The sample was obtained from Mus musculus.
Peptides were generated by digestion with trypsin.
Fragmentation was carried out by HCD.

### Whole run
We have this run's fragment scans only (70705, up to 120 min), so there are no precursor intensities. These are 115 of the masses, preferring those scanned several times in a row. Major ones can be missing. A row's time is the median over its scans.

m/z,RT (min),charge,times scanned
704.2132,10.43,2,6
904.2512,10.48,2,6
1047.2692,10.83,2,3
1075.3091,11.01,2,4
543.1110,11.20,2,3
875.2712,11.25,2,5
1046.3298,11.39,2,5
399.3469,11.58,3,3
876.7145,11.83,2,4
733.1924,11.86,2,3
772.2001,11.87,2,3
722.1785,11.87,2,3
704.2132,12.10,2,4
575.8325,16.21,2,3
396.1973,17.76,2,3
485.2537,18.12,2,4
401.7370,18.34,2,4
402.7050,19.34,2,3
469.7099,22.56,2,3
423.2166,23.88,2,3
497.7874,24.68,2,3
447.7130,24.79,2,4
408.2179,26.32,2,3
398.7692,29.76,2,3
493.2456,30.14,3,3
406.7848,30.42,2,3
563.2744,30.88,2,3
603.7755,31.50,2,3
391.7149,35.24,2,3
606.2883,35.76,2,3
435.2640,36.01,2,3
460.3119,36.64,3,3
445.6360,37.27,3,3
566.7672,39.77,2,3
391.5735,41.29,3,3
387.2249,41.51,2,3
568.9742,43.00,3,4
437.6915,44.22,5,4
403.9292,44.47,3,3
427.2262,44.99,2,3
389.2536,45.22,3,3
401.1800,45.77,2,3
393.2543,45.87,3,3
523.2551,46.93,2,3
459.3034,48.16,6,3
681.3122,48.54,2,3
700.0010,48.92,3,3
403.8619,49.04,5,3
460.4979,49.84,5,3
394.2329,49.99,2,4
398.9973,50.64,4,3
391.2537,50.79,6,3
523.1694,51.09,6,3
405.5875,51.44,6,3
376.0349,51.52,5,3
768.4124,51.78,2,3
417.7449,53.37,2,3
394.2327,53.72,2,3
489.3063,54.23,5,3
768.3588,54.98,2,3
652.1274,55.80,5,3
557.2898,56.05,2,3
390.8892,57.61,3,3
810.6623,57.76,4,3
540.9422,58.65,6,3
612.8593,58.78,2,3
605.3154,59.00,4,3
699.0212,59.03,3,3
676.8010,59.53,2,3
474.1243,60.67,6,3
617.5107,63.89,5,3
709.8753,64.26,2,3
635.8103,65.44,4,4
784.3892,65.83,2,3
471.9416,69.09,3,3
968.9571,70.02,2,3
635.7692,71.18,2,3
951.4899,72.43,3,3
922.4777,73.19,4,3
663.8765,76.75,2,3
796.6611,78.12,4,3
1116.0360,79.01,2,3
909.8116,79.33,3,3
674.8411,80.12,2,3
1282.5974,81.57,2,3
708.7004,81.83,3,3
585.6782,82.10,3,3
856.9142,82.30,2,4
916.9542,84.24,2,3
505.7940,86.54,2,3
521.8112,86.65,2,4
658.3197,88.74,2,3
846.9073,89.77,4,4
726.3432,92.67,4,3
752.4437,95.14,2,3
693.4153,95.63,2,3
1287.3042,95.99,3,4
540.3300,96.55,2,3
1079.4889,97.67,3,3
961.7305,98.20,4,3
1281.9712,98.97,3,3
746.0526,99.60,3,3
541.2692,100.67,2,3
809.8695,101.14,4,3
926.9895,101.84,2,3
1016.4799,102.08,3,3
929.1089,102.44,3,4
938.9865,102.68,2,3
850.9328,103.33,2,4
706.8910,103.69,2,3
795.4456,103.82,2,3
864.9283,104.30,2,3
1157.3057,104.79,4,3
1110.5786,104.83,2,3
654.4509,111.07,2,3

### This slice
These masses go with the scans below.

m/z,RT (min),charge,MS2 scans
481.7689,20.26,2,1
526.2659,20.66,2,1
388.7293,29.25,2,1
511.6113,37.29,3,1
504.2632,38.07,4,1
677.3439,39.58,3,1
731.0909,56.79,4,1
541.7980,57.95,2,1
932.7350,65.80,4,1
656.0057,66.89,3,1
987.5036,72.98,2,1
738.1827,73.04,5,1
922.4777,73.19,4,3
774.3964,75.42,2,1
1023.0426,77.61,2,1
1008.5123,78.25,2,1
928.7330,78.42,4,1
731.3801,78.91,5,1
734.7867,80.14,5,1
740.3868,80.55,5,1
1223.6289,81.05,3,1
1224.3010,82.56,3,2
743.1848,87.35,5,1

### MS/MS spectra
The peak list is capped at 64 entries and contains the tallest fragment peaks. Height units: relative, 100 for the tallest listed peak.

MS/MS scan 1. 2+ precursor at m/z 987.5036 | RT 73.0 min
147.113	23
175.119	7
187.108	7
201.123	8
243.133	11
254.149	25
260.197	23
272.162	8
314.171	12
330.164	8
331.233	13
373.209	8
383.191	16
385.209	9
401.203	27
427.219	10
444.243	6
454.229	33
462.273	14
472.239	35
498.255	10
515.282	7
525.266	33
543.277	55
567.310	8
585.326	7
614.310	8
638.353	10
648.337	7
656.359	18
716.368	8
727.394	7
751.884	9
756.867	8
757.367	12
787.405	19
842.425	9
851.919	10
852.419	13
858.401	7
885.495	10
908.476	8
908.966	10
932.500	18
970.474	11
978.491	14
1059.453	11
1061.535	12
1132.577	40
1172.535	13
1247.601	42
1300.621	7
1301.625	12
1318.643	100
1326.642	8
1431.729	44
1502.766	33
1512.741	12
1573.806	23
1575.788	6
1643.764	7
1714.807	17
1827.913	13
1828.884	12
Peak assignments: {"147.113": "y1", "201.123": "int. SL", "243.133": "int. LE", "254.149": "b3-H2O", "260.197": "y2", "272.162": "b3", "314.171": "int. LEA", "330.164": "int. SLE", "331.233": "y3", "373.209": "a4", "383.191": "b4-H2O", "385.209": "int. LEAA", "401.203": "b4", "444.243": "a5", "454.229": "b5-H2O", "462.273": "y4", "472.239": "b5", "515.282": "a6", "525.266": "b6-H2O", "543.277": "b6", "638.353": "b7-H2O", "648.337": "y6", "656.359": "b7", "716.368": "y13++", "727.394": "b8", "751.884": "y14++", "756.867": "b15++", "757.367": "b15++ M+1", "787.405": "y15++", "842.425": "b9", "851.919": "y16++", "852.419": "y16++ M+1", "908.476": "y17++", "932.500": "y8", "978.491": "prec-H2O++", "1061.535": "y9", "1132.577": "y10", "1247.601": "y11", "1300.621": "y12-H2O", "1301.625": "y12-NH3", "1318.643": "y12", "1431.729": "y13", "1502.766": "y14", "1512.741": "b15", "1573.806": "y15", "1643.764": "b16", "1714.807": "b17"}
Proposed sequence: ASLEAAIADAEQRGEMAIK
Estimated probability: 99%

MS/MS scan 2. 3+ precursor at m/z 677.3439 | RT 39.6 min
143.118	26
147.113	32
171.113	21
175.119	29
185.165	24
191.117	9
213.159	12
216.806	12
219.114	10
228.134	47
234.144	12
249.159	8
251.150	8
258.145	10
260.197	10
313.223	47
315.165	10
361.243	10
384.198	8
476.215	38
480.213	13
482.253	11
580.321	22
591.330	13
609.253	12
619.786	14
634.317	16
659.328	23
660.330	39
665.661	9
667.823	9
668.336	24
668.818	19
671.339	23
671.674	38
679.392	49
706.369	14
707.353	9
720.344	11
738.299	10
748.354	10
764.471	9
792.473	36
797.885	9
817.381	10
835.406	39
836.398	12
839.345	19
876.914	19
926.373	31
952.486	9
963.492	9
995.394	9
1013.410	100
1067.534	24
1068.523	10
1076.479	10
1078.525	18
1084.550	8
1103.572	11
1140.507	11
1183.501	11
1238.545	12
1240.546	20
Peak assignments: {"147.113": "y1", "260.197": "y2", "361.243": "y3", "384.198": "b3", "482.253": "y8++", "580.321": "b5", "591.330": "y5", "619.786": "y10++", "667.823": "y11-NH3++", "671.339": "prec-H2O+++", "671.674": "prec-NH3+++", "679.392": "b6", "706.369": "y6", "720.344": "b12++", "792.473": "b7", "817.381": "y7-H2O", "835.406": "y7", "876.914": "b15-H2O++", "952.486": "b8", "963.492": "y8", "1067.534": "b9", "1078.525": "y9", "1238.545": "y10"}
Proposed sequence: [Acetyl]-QGRPVVIC[Carbamidomethyl]DKEDTETIK
Estimated probability: 85%

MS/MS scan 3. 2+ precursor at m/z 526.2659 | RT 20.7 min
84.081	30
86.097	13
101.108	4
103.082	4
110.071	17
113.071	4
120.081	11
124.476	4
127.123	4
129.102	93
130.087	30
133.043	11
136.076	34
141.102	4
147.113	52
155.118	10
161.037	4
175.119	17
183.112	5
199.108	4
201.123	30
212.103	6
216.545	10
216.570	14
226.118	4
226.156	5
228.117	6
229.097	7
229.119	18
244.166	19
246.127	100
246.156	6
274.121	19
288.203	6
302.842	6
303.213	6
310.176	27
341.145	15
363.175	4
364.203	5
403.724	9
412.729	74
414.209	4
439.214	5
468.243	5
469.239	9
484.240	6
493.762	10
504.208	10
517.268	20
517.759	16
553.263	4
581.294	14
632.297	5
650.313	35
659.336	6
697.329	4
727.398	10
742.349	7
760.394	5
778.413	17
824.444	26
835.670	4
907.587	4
Peak assignments: {"84.081": "imm K-NH3", "86.097": "imm L/I", "101.108": "imm K", "129.102": "y1-H2O", "130.087": "y1-NH3", "133.043": "a1", "136.076": "imm Y", "147.113": "y1", "212.103": "int. PN", "226.156": "int. KP", "246.127": "a2", "274.121": "b2", "310.176": "y2", "341.145": "int. PNE", "363.175": "b6-NH3++", "439.214": "y3", "469.239": "int. KPNE", "504.208": "int. PNEY", "517.268": "prec-H2O++", "517.759": "prec-NH3++", "553.263": "y4", "632.297": "y5-H2O", "650.313": "y5", "742.349": "b6", "760.394": "y6-H2O", "778.413": "y6"}
Proposed sequence: C[Carbamidomethyl]IKPNEYK
Estimated probability: 99%

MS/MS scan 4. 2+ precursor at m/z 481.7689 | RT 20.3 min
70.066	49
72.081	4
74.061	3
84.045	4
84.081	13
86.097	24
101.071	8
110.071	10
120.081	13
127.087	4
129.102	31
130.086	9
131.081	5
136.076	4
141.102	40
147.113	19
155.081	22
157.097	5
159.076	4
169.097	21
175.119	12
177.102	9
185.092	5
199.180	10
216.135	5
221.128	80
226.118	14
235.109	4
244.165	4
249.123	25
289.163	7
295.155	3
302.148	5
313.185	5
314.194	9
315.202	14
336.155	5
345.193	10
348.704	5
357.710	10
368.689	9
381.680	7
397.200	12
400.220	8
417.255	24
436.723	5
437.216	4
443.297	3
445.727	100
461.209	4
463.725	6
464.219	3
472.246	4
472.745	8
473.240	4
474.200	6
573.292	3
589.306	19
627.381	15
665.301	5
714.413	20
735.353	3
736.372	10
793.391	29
Peak assignments: {"70.066": "imm P", "74.061": "a1", "84.081": "imm K-NH3", "120.081": "imm F", "129.102": "y1-H2O", "130.086": "y1-NH3", "147.113": "y1", "221.128": "a2", "249.123": "b2", "313.185": "int. PSK", "314.194": "y6++", "315.202": "y3", "336.155": "b3", "348.704": "y7-H2O++", "357.710": "y7++", "400.220": "int. SPSK", "443.297": "y4", "627.381": "y6", "714.413": "y7"}
Proposed sequence: TFSPSKPAK
Estimated probability: 98%
Likely co-fragmented peptide: APGFGDNRK (2+, m/z 481.25): b2 169.097, b3 226.118, y3 417.255, y5 589.306, y6 736.372, y7 793.391

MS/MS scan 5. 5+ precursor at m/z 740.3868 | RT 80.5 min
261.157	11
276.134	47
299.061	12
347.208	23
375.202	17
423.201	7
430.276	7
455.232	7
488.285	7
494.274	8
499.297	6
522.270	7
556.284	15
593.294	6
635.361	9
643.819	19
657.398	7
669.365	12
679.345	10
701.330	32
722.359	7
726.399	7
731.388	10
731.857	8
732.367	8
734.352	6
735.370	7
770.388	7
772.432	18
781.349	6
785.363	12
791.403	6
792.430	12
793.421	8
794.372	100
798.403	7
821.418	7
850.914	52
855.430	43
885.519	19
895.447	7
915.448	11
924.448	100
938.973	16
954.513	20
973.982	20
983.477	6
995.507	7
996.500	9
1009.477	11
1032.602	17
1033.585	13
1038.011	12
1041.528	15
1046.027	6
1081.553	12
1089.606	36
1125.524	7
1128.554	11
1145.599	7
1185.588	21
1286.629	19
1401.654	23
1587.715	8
Peak assignments: {"669.365": "b6", "679.345": "y6", "792.430": "y7", "895.447": "y17++", "938.973": "y18++", "995.507": "y19++", "996.500": "b9", "1046.027": "y20++", "1081.553": "y21++", "1125.524": "b10"}
Proposed sequence: [Formyl]-QSKPVTTPEEIAQVATISANGDKDIGNIISDAMKK
Estimated probability: 25%
Alternatives: QS[Formyl]KPVTTPEEIAQVATISANGDKDIGNIISDAMKK [5%]

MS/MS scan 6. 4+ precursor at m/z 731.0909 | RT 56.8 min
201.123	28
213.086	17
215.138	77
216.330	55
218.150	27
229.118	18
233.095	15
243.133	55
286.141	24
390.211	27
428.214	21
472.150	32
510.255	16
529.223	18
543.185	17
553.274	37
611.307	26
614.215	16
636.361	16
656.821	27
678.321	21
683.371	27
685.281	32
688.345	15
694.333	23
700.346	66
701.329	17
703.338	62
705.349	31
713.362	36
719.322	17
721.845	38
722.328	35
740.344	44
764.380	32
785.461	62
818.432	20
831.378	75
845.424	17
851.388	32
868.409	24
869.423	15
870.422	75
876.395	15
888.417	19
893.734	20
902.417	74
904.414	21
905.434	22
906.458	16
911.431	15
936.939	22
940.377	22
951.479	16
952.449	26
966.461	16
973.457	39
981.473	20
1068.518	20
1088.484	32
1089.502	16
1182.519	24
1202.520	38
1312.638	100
Peak assignments: {"201.123": "y2-NH3", "215.138": "a2", "218.150": "y2", "243.133": "b2", "428.214": "int. PDSK", "510.255": "y4", "611.307": "y5", "656.821": "y11++", "722.328": "y6-H2O", "740.344": "y6", "764.380": "y13++", "851.388": "b7", "868.409": "y7", "870.422": "y15++", "893.734": "y23+++", "902.417": "b8-CH4SO", "981.473": "y8", "1068.518": "y9", "1182.519": "b10", "1312.638": "y11"}
Proposed sequence: LEEM[Oxidation]GFKDTDPDSKPFSLQETYEAK
Estimated probability: 99%

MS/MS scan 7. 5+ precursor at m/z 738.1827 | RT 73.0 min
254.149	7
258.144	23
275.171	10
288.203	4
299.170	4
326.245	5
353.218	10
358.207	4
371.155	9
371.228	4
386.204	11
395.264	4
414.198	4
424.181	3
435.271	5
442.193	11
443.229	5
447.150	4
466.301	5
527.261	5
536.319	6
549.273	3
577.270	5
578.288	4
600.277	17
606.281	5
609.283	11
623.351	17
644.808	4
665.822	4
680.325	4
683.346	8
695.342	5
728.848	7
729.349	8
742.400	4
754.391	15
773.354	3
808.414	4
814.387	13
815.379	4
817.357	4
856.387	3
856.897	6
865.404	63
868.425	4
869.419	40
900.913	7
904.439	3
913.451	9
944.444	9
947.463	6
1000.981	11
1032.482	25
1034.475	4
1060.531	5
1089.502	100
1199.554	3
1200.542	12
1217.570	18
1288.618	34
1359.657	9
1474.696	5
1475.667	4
Peak assignments: {"549.273": "b10++", "623.351": "b6-H2O", "695.342": "y6", "742.400": "b7", "808.414": "y7", "868.425": "y16++", "947.463": "y18++"}
Proposed sequence: QSKPVTTPEEIAQVATISAN[Deamidated]GDKDIGNIISDAM[Oxidation]KK
Estimated probability: 50%
Alternatives: QSKPVTTPEEIAQVATISANGDKDIGN[Deamidated]IISDAM[Oxidation]KK [10%]

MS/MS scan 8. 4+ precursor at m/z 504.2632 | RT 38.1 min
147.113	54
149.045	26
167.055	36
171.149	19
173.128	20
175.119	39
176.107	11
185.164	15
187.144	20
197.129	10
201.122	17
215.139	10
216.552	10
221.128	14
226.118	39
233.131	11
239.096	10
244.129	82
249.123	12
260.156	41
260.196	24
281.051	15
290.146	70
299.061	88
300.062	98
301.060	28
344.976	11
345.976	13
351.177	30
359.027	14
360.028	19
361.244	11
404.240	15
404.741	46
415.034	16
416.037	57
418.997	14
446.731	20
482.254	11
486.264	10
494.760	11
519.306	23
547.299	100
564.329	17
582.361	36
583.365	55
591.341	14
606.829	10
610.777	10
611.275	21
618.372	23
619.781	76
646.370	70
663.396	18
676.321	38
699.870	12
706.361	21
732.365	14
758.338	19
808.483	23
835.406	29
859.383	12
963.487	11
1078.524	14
Peak assignments: {"147.113": "y1", "233.131": "b4++", "260.196": "y2", "351.177": "b3-NH3", "361.244": "y3", "482.254": "y8++", "547.299": "b5-NH3", "564.329": "b5", "591.341": "y5", "610.777": "y10-H2O++", "611.275": "y10-NH3++", "619.781": "y10++", "646.370": "b6-NH3", "663.396": "b6", "676.321": "y11++", "706.361": "y6", "835.406": "y7", "963.487": "y8", "1078.524": "y9"}
Proposed sequence: [Delta:H(2)C(2)]-QGRPVVIC[Carbamidomethyl]DKEDTETIK
Estimated probability: 45%

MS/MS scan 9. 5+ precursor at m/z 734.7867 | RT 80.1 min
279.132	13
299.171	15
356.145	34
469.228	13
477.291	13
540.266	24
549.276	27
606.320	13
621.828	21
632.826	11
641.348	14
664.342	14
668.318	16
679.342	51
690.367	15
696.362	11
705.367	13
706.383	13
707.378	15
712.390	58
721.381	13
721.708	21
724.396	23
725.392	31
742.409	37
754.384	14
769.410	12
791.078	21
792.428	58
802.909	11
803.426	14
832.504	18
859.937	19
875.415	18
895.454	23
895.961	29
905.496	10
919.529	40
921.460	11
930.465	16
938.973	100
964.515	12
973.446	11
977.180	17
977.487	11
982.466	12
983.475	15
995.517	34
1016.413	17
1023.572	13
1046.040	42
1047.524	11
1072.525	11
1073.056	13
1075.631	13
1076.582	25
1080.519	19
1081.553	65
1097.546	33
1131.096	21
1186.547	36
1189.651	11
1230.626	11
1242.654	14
Peak assignments: {"299.171": "int. AQV", "356.145": "int. PEE", "469.228": "int. PEEI", "477.291": "y4", "540.266": "b10-H2O++", "549.276": "b10++", "632.826": "b12-NH3++", "641.348": "b12++", "679.342": "y6", "696.362": "b13-H2O++", "705.367": "b13++", "721.381": "y21+++", "724.396": "b7-H2O", "725.392": "b7-NH3", "742.409": "b7", "754.384": "y22+++", "792.428": "y7", "802.909": "y15++", "859.937": "y16++", "895.454": "y17++", "895.961": "y17++ M+1", "905.496": "y8", "930.465": "y18-NH3++", "938.973": "y18++", "995.517": "y19++", "1046.040": "y20++", "1073.056": "y21-NH3++", "1076.582": "y10", "1080.519": "b10-NH3", "1081.553": "y21++", "1097.546": "b10", "1131.096": "y22++", "1189.651": "y11", "1230.626": "y24++"}
Proposed sequence: QSKPVTTPEEIAQVATISANGDKDIGNIISDAMKK
Estimated probability: 99%

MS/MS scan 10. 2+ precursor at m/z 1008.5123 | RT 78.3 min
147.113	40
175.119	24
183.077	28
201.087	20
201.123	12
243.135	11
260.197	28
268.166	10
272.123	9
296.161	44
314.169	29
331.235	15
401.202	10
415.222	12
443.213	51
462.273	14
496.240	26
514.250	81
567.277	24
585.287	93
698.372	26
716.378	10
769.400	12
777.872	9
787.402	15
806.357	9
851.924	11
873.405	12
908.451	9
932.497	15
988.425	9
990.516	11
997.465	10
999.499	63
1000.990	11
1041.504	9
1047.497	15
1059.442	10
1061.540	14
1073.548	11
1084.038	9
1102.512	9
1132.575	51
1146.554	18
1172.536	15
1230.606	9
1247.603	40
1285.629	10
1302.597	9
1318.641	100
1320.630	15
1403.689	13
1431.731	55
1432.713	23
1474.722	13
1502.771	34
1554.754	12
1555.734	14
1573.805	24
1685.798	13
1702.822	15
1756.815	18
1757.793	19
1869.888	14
Against scan 1, this peptide measures about 42.02 Da heavier. Recurring here: scan 1's y10, y11, y12, y13, y14, y15, y15++ and y16++. Shifted by that mass: that scan's b4 to 443.213, b5 to 514.250, b6 to 585.287, b7 to 698.372, b8 to 769.400.
Peak assignments: {"147.113": "y1", "183.077": "b2-H2O", "201.087": "b2", "201.123": "int. SL", "243.135": "int. LE", "260.197": "y2", "272.123": "int. EAA", "296.161": "b3-H2O", "314.169": "b3", "331.235": "y3", "401.202": "int. SLEA", "415.222": "a4", "443.213": "b4", "462.273": "y4", "496.240": "b5-H2O", "514.250": "b5", "567.277": "b6-H2O", "585.287": "b6", "698.372": "b7", "769.400": "b8", "777.872": "b15++", "787.402": "y15++", "851.924": "y16++", "932.497": "y8", "999.499": "prec-H2O++", "1061.540": "y9", "1132.575": "y10", "1247.603": "y11", "1318.641": "y12", "1431.731": "y13", "1502.771": "y14", "1573.805": "y15", "1756.815": "b17", "1869.888": "b18"}
Proposed sequence: [Acetyl]-ASLEAAIADAEQRGEMAIK
Estimated probability: 80%

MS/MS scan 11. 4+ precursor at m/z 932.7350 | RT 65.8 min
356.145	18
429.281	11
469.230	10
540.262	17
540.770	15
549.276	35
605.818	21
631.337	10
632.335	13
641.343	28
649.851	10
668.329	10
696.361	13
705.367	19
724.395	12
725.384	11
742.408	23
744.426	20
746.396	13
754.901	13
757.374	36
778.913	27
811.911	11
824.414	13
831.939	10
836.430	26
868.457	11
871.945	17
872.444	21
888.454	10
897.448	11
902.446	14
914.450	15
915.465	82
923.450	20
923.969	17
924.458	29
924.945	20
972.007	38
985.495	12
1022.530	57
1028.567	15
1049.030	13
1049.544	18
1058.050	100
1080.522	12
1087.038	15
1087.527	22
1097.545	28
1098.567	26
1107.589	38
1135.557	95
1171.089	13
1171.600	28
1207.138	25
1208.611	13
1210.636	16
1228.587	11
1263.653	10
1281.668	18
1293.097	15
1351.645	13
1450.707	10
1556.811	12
Peak assignments: none made
Proposed sequence: unidentified

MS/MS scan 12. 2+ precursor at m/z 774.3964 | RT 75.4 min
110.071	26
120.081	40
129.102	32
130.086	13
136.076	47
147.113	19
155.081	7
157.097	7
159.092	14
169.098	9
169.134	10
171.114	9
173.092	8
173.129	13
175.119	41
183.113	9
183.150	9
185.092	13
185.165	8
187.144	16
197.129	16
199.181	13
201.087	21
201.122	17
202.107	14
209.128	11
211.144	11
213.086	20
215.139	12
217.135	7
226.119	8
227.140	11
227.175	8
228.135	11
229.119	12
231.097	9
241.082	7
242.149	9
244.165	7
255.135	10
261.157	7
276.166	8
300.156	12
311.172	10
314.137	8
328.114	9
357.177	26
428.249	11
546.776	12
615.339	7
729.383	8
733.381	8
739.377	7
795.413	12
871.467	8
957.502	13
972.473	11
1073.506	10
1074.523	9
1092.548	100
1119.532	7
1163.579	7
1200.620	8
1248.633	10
Peak assignments: {"120.081": "imm F", "159.092": "imm W", "173.092": "a2", "175.119": "y1", "201.087": "b2", "276.166": "y2", "300.156": "b3", "357.177": "b4", "546.776": "y9++", "795.413": "y6", "1092.548": "y9", "1248.633": "y11"}
Proposed sequence: AEVGVPAEFGIW[Oxidation]TR
Estimated probability: 70%

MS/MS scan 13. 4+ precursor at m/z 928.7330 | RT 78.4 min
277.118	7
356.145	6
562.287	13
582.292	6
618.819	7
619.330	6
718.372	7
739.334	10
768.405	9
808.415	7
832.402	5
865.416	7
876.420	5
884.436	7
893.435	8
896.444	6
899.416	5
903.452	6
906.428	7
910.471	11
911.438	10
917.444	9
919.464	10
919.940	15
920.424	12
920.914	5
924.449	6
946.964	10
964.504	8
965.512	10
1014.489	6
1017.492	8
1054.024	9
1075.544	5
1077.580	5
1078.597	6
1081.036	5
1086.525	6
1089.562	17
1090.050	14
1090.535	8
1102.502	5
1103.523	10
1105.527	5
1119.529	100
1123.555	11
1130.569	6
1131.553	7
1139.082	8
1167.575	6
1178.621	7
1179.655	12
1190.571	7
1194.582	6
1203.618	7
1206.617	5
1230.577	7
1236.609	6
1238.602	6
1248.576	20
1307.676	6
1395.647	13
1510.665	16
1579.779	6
Peak assignments: {"562.287": "b10++", "618.819": "b11++", "718.372": "b13++", "808.415": "y7", "903.452": "y17++", "946.964": "y18++", "1054.024": "y20++", "1075.544": "y10-NH3", "1081.036": "y21-NH3++", "1089.562": "y21++", "1105.527": "b10-H2O", "1123.555": "b10", "1130.569": "y22-NH3++", "1139.082": "y22++", "1194.582": "y23-NH3++", "1307.676": "b12"}
Proposed sequence: [Delta:H(2)C(2)]-QSKPVTTPEEIAQVATISANGDKDIGNIISDAM[Oxidation]KK
Estimated probability: 30%

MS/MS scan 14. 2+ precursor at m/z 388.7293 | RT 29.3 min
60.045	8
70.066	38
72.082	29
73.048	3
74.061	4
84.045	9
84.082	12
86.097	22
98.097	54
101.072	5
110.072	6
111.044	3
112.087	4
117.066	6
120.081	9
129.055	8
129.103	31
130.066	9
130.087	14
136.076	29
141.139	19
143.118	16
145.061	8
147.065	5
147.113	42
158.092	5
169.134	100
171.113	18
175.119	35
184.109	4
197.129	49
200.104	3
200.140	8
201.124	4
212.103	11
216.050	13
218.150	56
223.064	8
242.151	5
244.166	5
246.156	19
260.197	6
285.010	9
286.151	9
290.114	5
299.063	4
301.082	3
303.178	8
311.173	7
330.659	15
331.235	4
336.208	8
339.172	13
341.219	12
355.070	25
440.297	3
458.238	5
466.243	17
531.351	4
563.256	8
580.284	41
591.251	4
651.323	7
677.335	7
Peak assignments: {"60.045": "a1", "74.061": "imm T", "84.082": "imm K-NH3", "86.097": "imm L/I", "117.066": "a2", "129.103": "y1-H2O", "130.087": "y1-NH3", "145.061": "b2", "147.113": "y1", "260.197": "y2", "331.235": "y3", "336.208": "y7-H2O++", "531.351": "y5"}
Proposed sequence: SGTSIALK
Estimated probability: 85%

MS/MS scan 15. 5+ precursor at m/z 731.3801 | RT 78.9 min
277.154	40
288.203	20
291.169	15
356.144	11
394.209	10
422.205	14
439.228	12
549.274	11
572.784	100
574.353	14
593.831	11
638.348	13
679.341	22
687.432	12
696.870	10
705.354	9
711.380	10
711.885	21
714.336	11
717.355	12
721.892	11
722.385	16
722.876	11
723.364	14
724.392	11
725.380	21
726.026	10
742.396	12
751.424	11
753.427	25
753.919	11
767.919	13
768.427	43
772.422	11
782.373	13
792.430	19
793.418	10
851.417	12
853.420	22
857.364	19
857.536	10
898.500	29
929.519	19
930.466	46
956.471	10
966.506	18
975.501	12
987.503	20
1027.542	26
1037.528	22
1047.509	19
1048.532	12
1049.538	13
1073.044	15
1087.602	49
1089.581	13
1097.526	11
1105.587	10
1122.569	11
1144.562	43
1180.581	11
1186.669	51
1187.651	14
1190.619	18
Peak assignments: {"549.274": "b10++", "679.341": "y6", "705.354": "b13++", "724.392": "b7-H2O", "725.380": "b7-NH3", "742.396": "b7", "792.430": "y7", "851.417": "y16++", "930.466": "y18++", "1037.528": "y20++", "1073.044": "y21++", "1097.526": "b10", "1122.569": "y22++"}
Proposed sequence: QSKPVTTPEEIAQVATISAN[Ammonia-loss]GDKDIGNIISDAMKK
Estimated probability: 20%
Alternatives: QSKPVTTPEEIAQVATISANGDKDIGN[Ammonia-loss]IISDAMKK [20%]

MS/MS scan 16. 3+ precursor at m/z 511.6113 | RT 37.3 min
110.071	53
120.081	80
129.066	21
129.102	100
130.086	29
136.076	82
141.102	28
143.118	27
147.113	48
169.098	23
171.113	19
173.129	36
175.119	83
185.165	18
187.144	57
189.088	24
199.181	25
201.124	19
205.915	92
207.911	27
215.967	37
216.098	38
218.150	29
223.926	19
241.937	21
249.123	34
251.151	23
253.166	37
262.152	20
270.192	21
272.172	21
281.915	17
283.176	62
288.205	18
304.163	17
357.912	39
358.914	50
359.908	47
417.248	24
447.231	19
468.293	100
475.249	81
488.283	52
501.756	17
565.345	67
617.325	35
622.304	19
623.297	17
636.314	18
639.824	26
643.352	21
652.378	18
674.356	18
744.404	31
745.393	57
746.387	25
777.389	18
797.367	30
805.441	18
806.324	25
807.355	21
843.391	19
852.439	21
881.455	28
Peak assignments: {"175.119": "y1", "253.166": "b2-NH3", "270.192": "b2", "272.172": "y2", "283.176": "y5++", "468.293": "y4", "565.345": "y5", "652.378": "y6", "881.455": "b9"}
Proposed sequence: LRPPGSTGDSPPVPR
Estimated probability: 90%

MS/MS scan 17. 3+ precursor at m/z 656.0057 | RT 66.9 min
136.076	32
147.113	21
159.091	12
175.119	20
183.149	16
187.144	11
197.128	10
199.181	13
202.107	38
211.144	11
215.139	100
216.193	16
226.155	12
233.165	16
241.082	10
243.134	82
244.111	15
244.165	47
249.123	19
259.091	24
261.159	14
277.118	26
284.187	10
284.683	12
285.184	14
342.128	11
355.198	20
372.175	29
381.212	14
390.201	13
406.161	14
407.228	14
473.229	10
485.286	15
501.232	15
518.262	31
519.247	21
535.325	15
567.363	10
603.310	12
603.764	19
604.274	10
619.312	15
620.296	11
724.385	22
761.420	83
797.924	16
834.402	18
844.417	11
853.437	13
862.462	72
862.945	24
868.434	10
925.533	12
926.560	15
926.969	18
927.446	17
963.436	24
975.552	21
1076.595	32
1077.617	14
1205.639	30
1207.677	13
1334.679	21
Peak assignments: {"136.076": "imm Y", "147.113": "y1", "215.139": "a2", "226.155": "y2-H2O", "233.165": "int. FL-CO", "241.082": "int. EE-H2O", "243.134": "b2", "244.165": "y2", "249.123": "int. EF-CO", "259.091": "int. EE", "261.159": "int. FL", "277.118": "int. EF", "355.198": "int. PEK", "372.175": "b3", "381.212": "y6++", "390.201": "y3-NH3", "406.161": "int. EEF", "407.228": "y3", "501.232": "b4-H2O", "518.262": "int. PEKY", "519.247": "b4", "535.325": "y4", "724.385": "y12++", "761.420": "y6", "797.924": "y13++", "853.437": "y14-H2O++", "862.462": "y7", "926.969": "y15++", "975.552": "y8", "1076.595": "y9", "1205.639": "y10", "1334.679": "y11"}
Proposed sequence: IEEFLEETLTPEKYPK
Estimated probability: 99%

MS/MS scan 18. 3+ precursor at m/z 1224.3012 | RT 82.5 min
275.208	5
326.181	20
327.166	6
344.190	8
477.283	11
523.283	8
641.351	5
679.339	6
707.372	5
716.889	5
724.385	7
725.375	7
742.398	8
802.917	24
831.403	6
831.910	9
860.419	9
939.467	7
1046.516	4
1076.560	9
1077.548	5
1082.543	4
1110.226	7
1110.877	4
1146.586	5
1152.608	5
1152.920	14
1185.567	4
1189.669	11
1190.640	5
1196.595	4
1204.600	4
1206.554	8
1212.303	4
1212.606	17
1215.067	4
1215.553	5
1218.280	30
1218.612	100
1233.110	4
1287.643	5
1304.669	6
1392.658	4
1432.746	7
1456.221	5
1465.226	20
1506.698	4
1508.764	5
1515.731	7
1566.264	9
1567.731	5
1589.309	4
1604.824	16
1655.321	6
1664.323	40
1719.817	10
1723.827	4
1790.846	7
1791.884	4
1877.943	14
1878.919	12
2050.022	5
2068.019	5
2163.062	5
Against scan 9, this peptide measures about 0.98 Da heavier. Recurring here: scan 9's b7, y4, y6, y10, y11 and y15++. Moved by the same mass, divided by the ion's charge: that scan's y16++ to 860.419, y18++ to 939.467, y20++ to 1046.516.
Peak assignments: {"275.208": "y2", "326.181": "b3-H2O", "327.166": "b3-NH3", "344.190": "b3", "477.283": "y4", "523.283": "b5-NH3", "641.351": "b6", "679.339": "y6", "716.889": "y13++", "724.385": "b7-H2O", "725.375": "b7-NH3", "742.398": "b7", "802.917": "y15++", "860.419": "y16++", "939.467": "y18++", "1046.516": "y20++", "1076.560": "y10", "1189.669": "y11", "1218.280": "prec-H2O+++", "1218.612": "prec-NH3+++", "1233.110": "b24-NH3++", "1287.643": "y12-NH3", "1304.669": "y12", "1392.658": "b13-NH3", "1432.746": "y13", "1456.221": "y28-H2O++", "1465.226": "y28++", "1508.764": "b14", "1515.731": "y29++", "1566.264": "y30++", "1589.309": "b31-NH3++", "1604.824": "y15", "1655.321": "y32-H2O++", "1664.323": "y32++", "1719.817": "y16", "1790.846": "y17", "1877.943": "y18", "2050.022": "b20-NH3", "2163.062": "y21"}
Proposed sequence: QSKPVTTPEEIAQVATISAN[Deamidated]GDKDIGNIISDAMKK
Estimated probability: 90%

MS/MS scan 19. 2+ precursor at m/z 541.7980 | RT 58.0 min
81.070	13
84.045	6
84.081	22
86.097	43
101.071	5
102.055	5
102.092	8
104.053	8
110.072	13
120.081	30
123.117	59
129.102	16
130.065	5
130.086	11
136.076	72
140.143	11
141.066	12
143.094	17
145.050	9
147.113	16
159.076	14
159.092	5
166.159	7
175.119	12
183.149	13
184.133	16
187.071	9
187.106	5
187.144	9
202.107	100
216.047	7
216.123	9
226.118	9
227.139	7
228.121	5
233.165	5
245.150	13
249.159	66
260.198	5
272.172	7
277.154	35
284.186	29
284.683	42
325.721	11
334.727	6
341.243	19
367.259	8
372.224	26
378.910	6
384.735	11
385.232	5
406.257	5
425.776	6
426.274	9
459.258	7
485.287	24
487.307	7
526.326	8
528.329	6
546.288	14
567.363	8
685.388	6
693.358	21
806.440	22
Peak assignments: {"84.045": "imm Q-NH3", "84.081": "imm K-NH3", "86.097": "imm L/I", "101.071": "imm Q", "120.081": "imm F", "129.102": "y1-H2O", "130.086": "y1-NH3", "136.076": "imm Y", "147.113": "y1", "249.159": "a2", "277.154": "b2", "372.224": "y3", "459.258": "y4", "546.288": "y5", "693.358": "y6", "806.440": "y7"}
Proposed sequence: YLLFSSPQK
Estimated probability: 99%

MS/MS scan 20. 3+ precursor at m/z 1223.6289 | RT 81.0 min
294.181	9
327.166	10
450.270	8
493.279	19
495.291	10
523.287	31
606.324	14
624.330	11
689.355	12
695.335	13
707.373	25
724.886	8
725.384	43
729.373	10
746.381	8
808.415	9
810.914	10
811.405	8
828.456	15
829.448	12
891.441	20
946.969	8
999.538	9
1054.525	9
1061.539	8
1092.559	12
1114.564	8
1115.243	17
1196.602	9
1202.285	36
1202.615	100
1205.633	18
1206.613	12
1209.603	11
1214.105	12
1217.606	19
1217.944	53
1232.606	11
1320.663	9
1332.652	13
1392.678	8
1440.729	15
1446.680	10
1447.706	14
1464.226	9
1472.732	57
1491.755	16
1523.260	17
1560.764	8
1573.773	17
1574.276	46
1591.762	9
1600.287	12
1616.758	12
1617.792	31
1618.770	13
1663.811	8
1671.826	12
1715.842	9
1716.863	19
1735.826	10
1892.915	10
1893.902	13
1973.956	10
Peak assignments: {"327.166": "b3", "493.279": "y4", "495.291": "a5", "523.287": "b5", "606.324": "b6-H2O", "624.330": "b6", "695.335": "y6", "707.373": "b7-H2O", "724.886": "y13++", "725.384": "b7", "746.381": "b14++", "808.415": "y7", "810.914": "y15++", "946.969": "y18++", "1092.559": "y10", "1202.285": "prec-CH4SO+++", "1202.615": "prec-CH4SO+++ M+1", "1205.633": "y11", "1217.606": "prec-H2O+++", "1217.944": "prec-NH3+++", "1232.606": "b24++", "1320.663": "y12", "1392.678": "b13", "1440.729": "y28-CH4SO++", "1464.226": "y28-NH3++", "1472.732": "y28++", "1491.755": "b14", "1523.260": "y29++", "1573.773": "y30++", "1574.276": "y30++ M+1", "1663.811": "b16", "1671.826": "y32++", "1716.863": "y16-H2O", "1892.915": "y18", "1893.902": "y18 M+1"}
Proposed sequence: [Gln->pyro-Glu]-QSKPVTTPEEIAQVATISANGDKDIGNIISDAM[Oxidation]KK
Estimated probability: 90%

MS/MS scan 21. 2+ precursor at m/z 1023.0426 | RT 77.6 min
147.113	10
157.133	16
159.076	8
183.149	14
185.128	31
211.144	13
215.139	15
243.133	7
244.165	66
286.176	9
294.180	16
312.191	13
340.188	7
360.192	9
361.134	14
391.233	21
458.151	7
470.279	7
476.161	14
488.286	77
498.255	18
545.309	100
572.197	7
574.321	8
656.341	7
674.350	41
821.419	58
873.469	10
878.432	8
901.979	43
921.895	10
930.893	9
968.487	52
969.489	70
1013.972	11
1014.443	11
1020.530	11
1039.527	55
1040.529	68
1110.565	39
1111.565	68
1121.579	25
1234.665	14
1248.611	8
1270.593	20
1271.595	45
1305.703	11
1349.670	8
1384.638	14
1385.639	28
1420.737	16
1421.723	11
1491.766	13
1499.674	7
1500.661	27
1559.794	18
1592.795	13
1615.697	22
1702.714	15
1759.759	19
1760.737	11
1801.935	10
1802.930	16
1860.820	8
Peak assignments: {"147.113": "y1", "215.139": "a2", "243.133": "b2", "244.165": "y2", "312.191": "a3", "340.188": "b3", "498.255": "int. PLTAD", "574.321": "y5", "873.469": "y8", "901.979": "y17++", "1020.530": "y9", "1121.579": "y10", "1234.665": "y11", "1305.703": "y12", "1420.737": "y13", "1491.766": "y14", "1592.795": "y15", "1801.935": "b17", "1802.930": "y17"}
Proposed sequence: ELPLTADALTFAEVSKDPK
Estimated probability: 99%
Likely co-fragmented peptide: LATGSDDNC[Carbamidomethyl]AAFFEGPPFK (2+, m/z 1022.46): b2 185.128, b3 286.176, y2 294.180, y3 391.233, y4 488.286, y5 545.309, y6 674.350, y7 821.419, y8 968.487, y9 1039.527, y10 1110.565, y11 1270.593, y12 1384.638

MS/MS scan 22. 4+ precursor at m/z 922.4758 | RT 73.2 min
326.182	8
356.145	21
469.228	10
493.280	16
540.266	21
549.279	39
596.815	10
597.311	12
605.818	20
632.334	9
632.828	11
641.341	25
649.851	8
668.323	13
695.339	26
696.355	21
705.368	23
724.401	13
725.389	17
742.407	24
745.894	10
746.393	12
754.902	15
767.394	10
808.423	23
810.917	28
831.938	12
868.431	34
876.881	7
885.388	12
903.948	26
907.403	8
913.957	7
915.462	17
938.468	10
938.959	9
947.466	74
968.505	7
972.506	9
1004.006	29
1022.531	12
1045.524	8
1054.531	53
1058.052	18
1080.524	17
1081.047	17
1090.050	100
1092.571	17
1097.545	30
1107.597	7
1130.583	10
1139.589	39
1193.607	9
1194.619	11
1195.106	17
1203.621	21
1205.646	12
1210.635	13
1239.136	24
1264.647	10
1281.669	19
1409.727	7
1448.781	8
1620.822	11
Against scan 18, this peptide measures about 15.99 Da heavier. The peaks in common include that scan's b7. Moved by the same mass: scan 18's y4 to 493.280, y6 to 695.339, y10 to 1092.571, y11 to 1205.646, y15 to 1620.822.
Peak assignments: {"326.182": "b3-H2O", "356.145": "int. PEE", "469.228": "int. PEEI", "493.280": "y4", "540.266": "int. PEEIA", "549.279": "b10++", "596.815": "b11-H2O++", "597.311": "b11-NH3++", "605.818": "b11++", "632.334": "b12-H2O++", "632.828": "b12-NH3++", "641.341": "b12++", "668.323": "int. PEEIAQ", "695.339": "y6", "705.368": "b13++", "724.401": "b7-H2O", "725.389": "b7-NH3", "742.407": "b7", "745.894": "b14-H2O++", "746.393": "b14-NH3++", "754.902": "b14++", "808.423": "y7", "810.917": "y15++", "831.938": "b16-H2O++", "868.431": "y16++", "903.948": "y17++", "915.462": "y18-CH4SO++", "938.468": "y18-H2O++", "938.959": "y18-NH3++", "947.466": "y18++", "968.505": "b9", "1004.006": "y19++", "1022.531": "y20-CH4SO++", "1045.524": "y20-H2O++", "1054.531": "y20++", "1058.052": "y21-CH4SO++", "1080.524": "b10-NH3", "1081.047": "y21-H2O++", "1090.050": "y21++", "1092.571": "y10", "1097.545": "b10", "1130.583": "y22-H2O++", "1139.589": "y22++", "1193.607": "b11-NH3", "1194.619": "b11-NH3 M+1", "1195.106": "y23-NH3++", "1203.621": "y23++", "1205.646": "y11", "1210.635": "b11", "1239.136": "y24++", "1264.647": "b12-NH3", "1281.669": "b12", "1409.727": "b13", "1448.781": "y13", "1620.822": "y15"}
Proposed sequence: QSKPVTTPEEIAQVATISAN[Deamidated]GDKDIGNIISDAM[Oxidation]KK
Estimated probability: 98%

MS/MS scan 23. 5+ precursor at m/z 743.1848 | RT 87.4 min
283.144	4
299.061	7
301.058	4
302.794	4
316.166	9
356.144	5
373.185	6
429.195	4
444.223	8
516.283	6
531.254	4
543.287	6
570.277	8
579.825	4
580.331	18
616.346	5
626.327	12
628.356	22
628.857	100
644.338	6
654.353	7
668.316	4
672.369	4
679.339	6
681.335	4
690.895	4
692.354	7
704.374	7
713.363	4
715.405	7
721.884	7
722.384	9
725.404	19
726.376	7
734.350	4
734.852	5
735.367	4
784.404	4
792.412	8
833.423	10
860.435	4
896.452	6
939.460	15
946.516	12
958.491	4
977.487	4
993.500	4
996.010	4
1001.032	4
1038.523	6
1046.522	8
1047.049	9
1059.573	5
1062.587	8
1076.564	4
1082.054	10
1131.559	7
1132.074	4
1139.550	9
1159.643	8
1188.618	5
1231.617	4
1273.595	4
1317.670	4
Peak assignments: {"570.277": "b10++", "626.327": "y18+++", "644.338": "y12-NH3++", "679.339": "y6", "726.376": "b13++", "784.404": "b7", "792.412": "y7", "993.500": "b9-NH3", "1076.564": "y10", "1131.559": "b22-H2O++", "1132.074": "b22-NH3++", "1139.550": "b10"}
Proposed sequence: [Acetyl]-QSKPVTTPEEIAQVATISANGDKDIGNIISDAMKK
Estimated probability: 30%

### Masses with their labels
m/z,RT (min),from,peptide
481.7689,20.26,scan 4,TFSPSKPAK
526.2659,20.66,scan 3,C[Carbamidomethyl]IKPNEYK
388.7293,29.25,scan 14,SGTSIALK
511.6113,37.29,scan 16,LRPPGSTGDSPPVPR
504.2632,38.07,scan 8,[Delta:H(2)C(2)]-QGRPVVIC[Carbamidomethyl]DKEDTETIK (only a guess)
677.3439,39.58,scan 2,[Acetyl]-QGRPVVIC[Carbamidomethyl]DKEDTETIK
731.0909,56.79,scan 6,LEEM[Oxidation]GFKDTDPDSKPFSLQETYEAK
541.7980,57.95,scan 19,YLLFSSPQK
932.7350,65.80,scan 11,no label
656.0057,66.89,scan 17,IEEFLEETLTPEKYPK
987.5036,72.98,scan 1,ASLEAAIADAEQRGEMAIK
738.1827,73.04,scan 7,QSKPVTTPEEIAQVATISAN[Deamidated]GDKDIGNIISDAM[Oxidation]KK (only a guess)
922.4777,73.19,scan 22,QSKPVTTPEEIAQVATISAN[Deamidated]GDKDIGNIISDAM[Oxidation]KK
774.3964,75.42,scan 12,AEVGVPAEFGIW[Oxidation]TR (uncertain)
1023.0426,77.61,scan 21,ELPLTADALTFAEVSKDPK
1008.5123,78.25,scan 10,[Acetyl]-ASLEAAIADAEQRGEMAIK (uncertain)
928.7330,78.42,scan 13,[Delta:H(2)C(2)]-QSKPVTTPEEIAQVATISANGDKDIGNIISDAM[Oxidation]KK (only a guess)
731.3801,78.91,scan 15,QSKPVTTPEEIAQVATISAN[Ammonia-loss]GDKDIGNIISDAMKK (only a guess)
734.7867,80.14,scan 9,QSKPVTTPEEIAQVATISANGDKDIGNIISDAMKK
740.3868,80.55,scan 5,[Formyl]-QSKPVTTPEEIAQVATISANGDKDIGNIISDAMKK (only a guess)
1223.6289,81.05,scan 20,[Gln->pyro-Glu]-QSKPVTTPEEIAQVATISANGDKDIGNIISDAM[Oxidation]KK
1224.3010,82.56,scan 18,QSKPVTTPEEIAQVATISAN[Deamidated]GDKDIGNIISDAMKK
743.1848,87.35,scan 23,[Acetyl]-QSKPVTTPEEIAQVATISANGDKDIGNIISDAMKK (only a guess)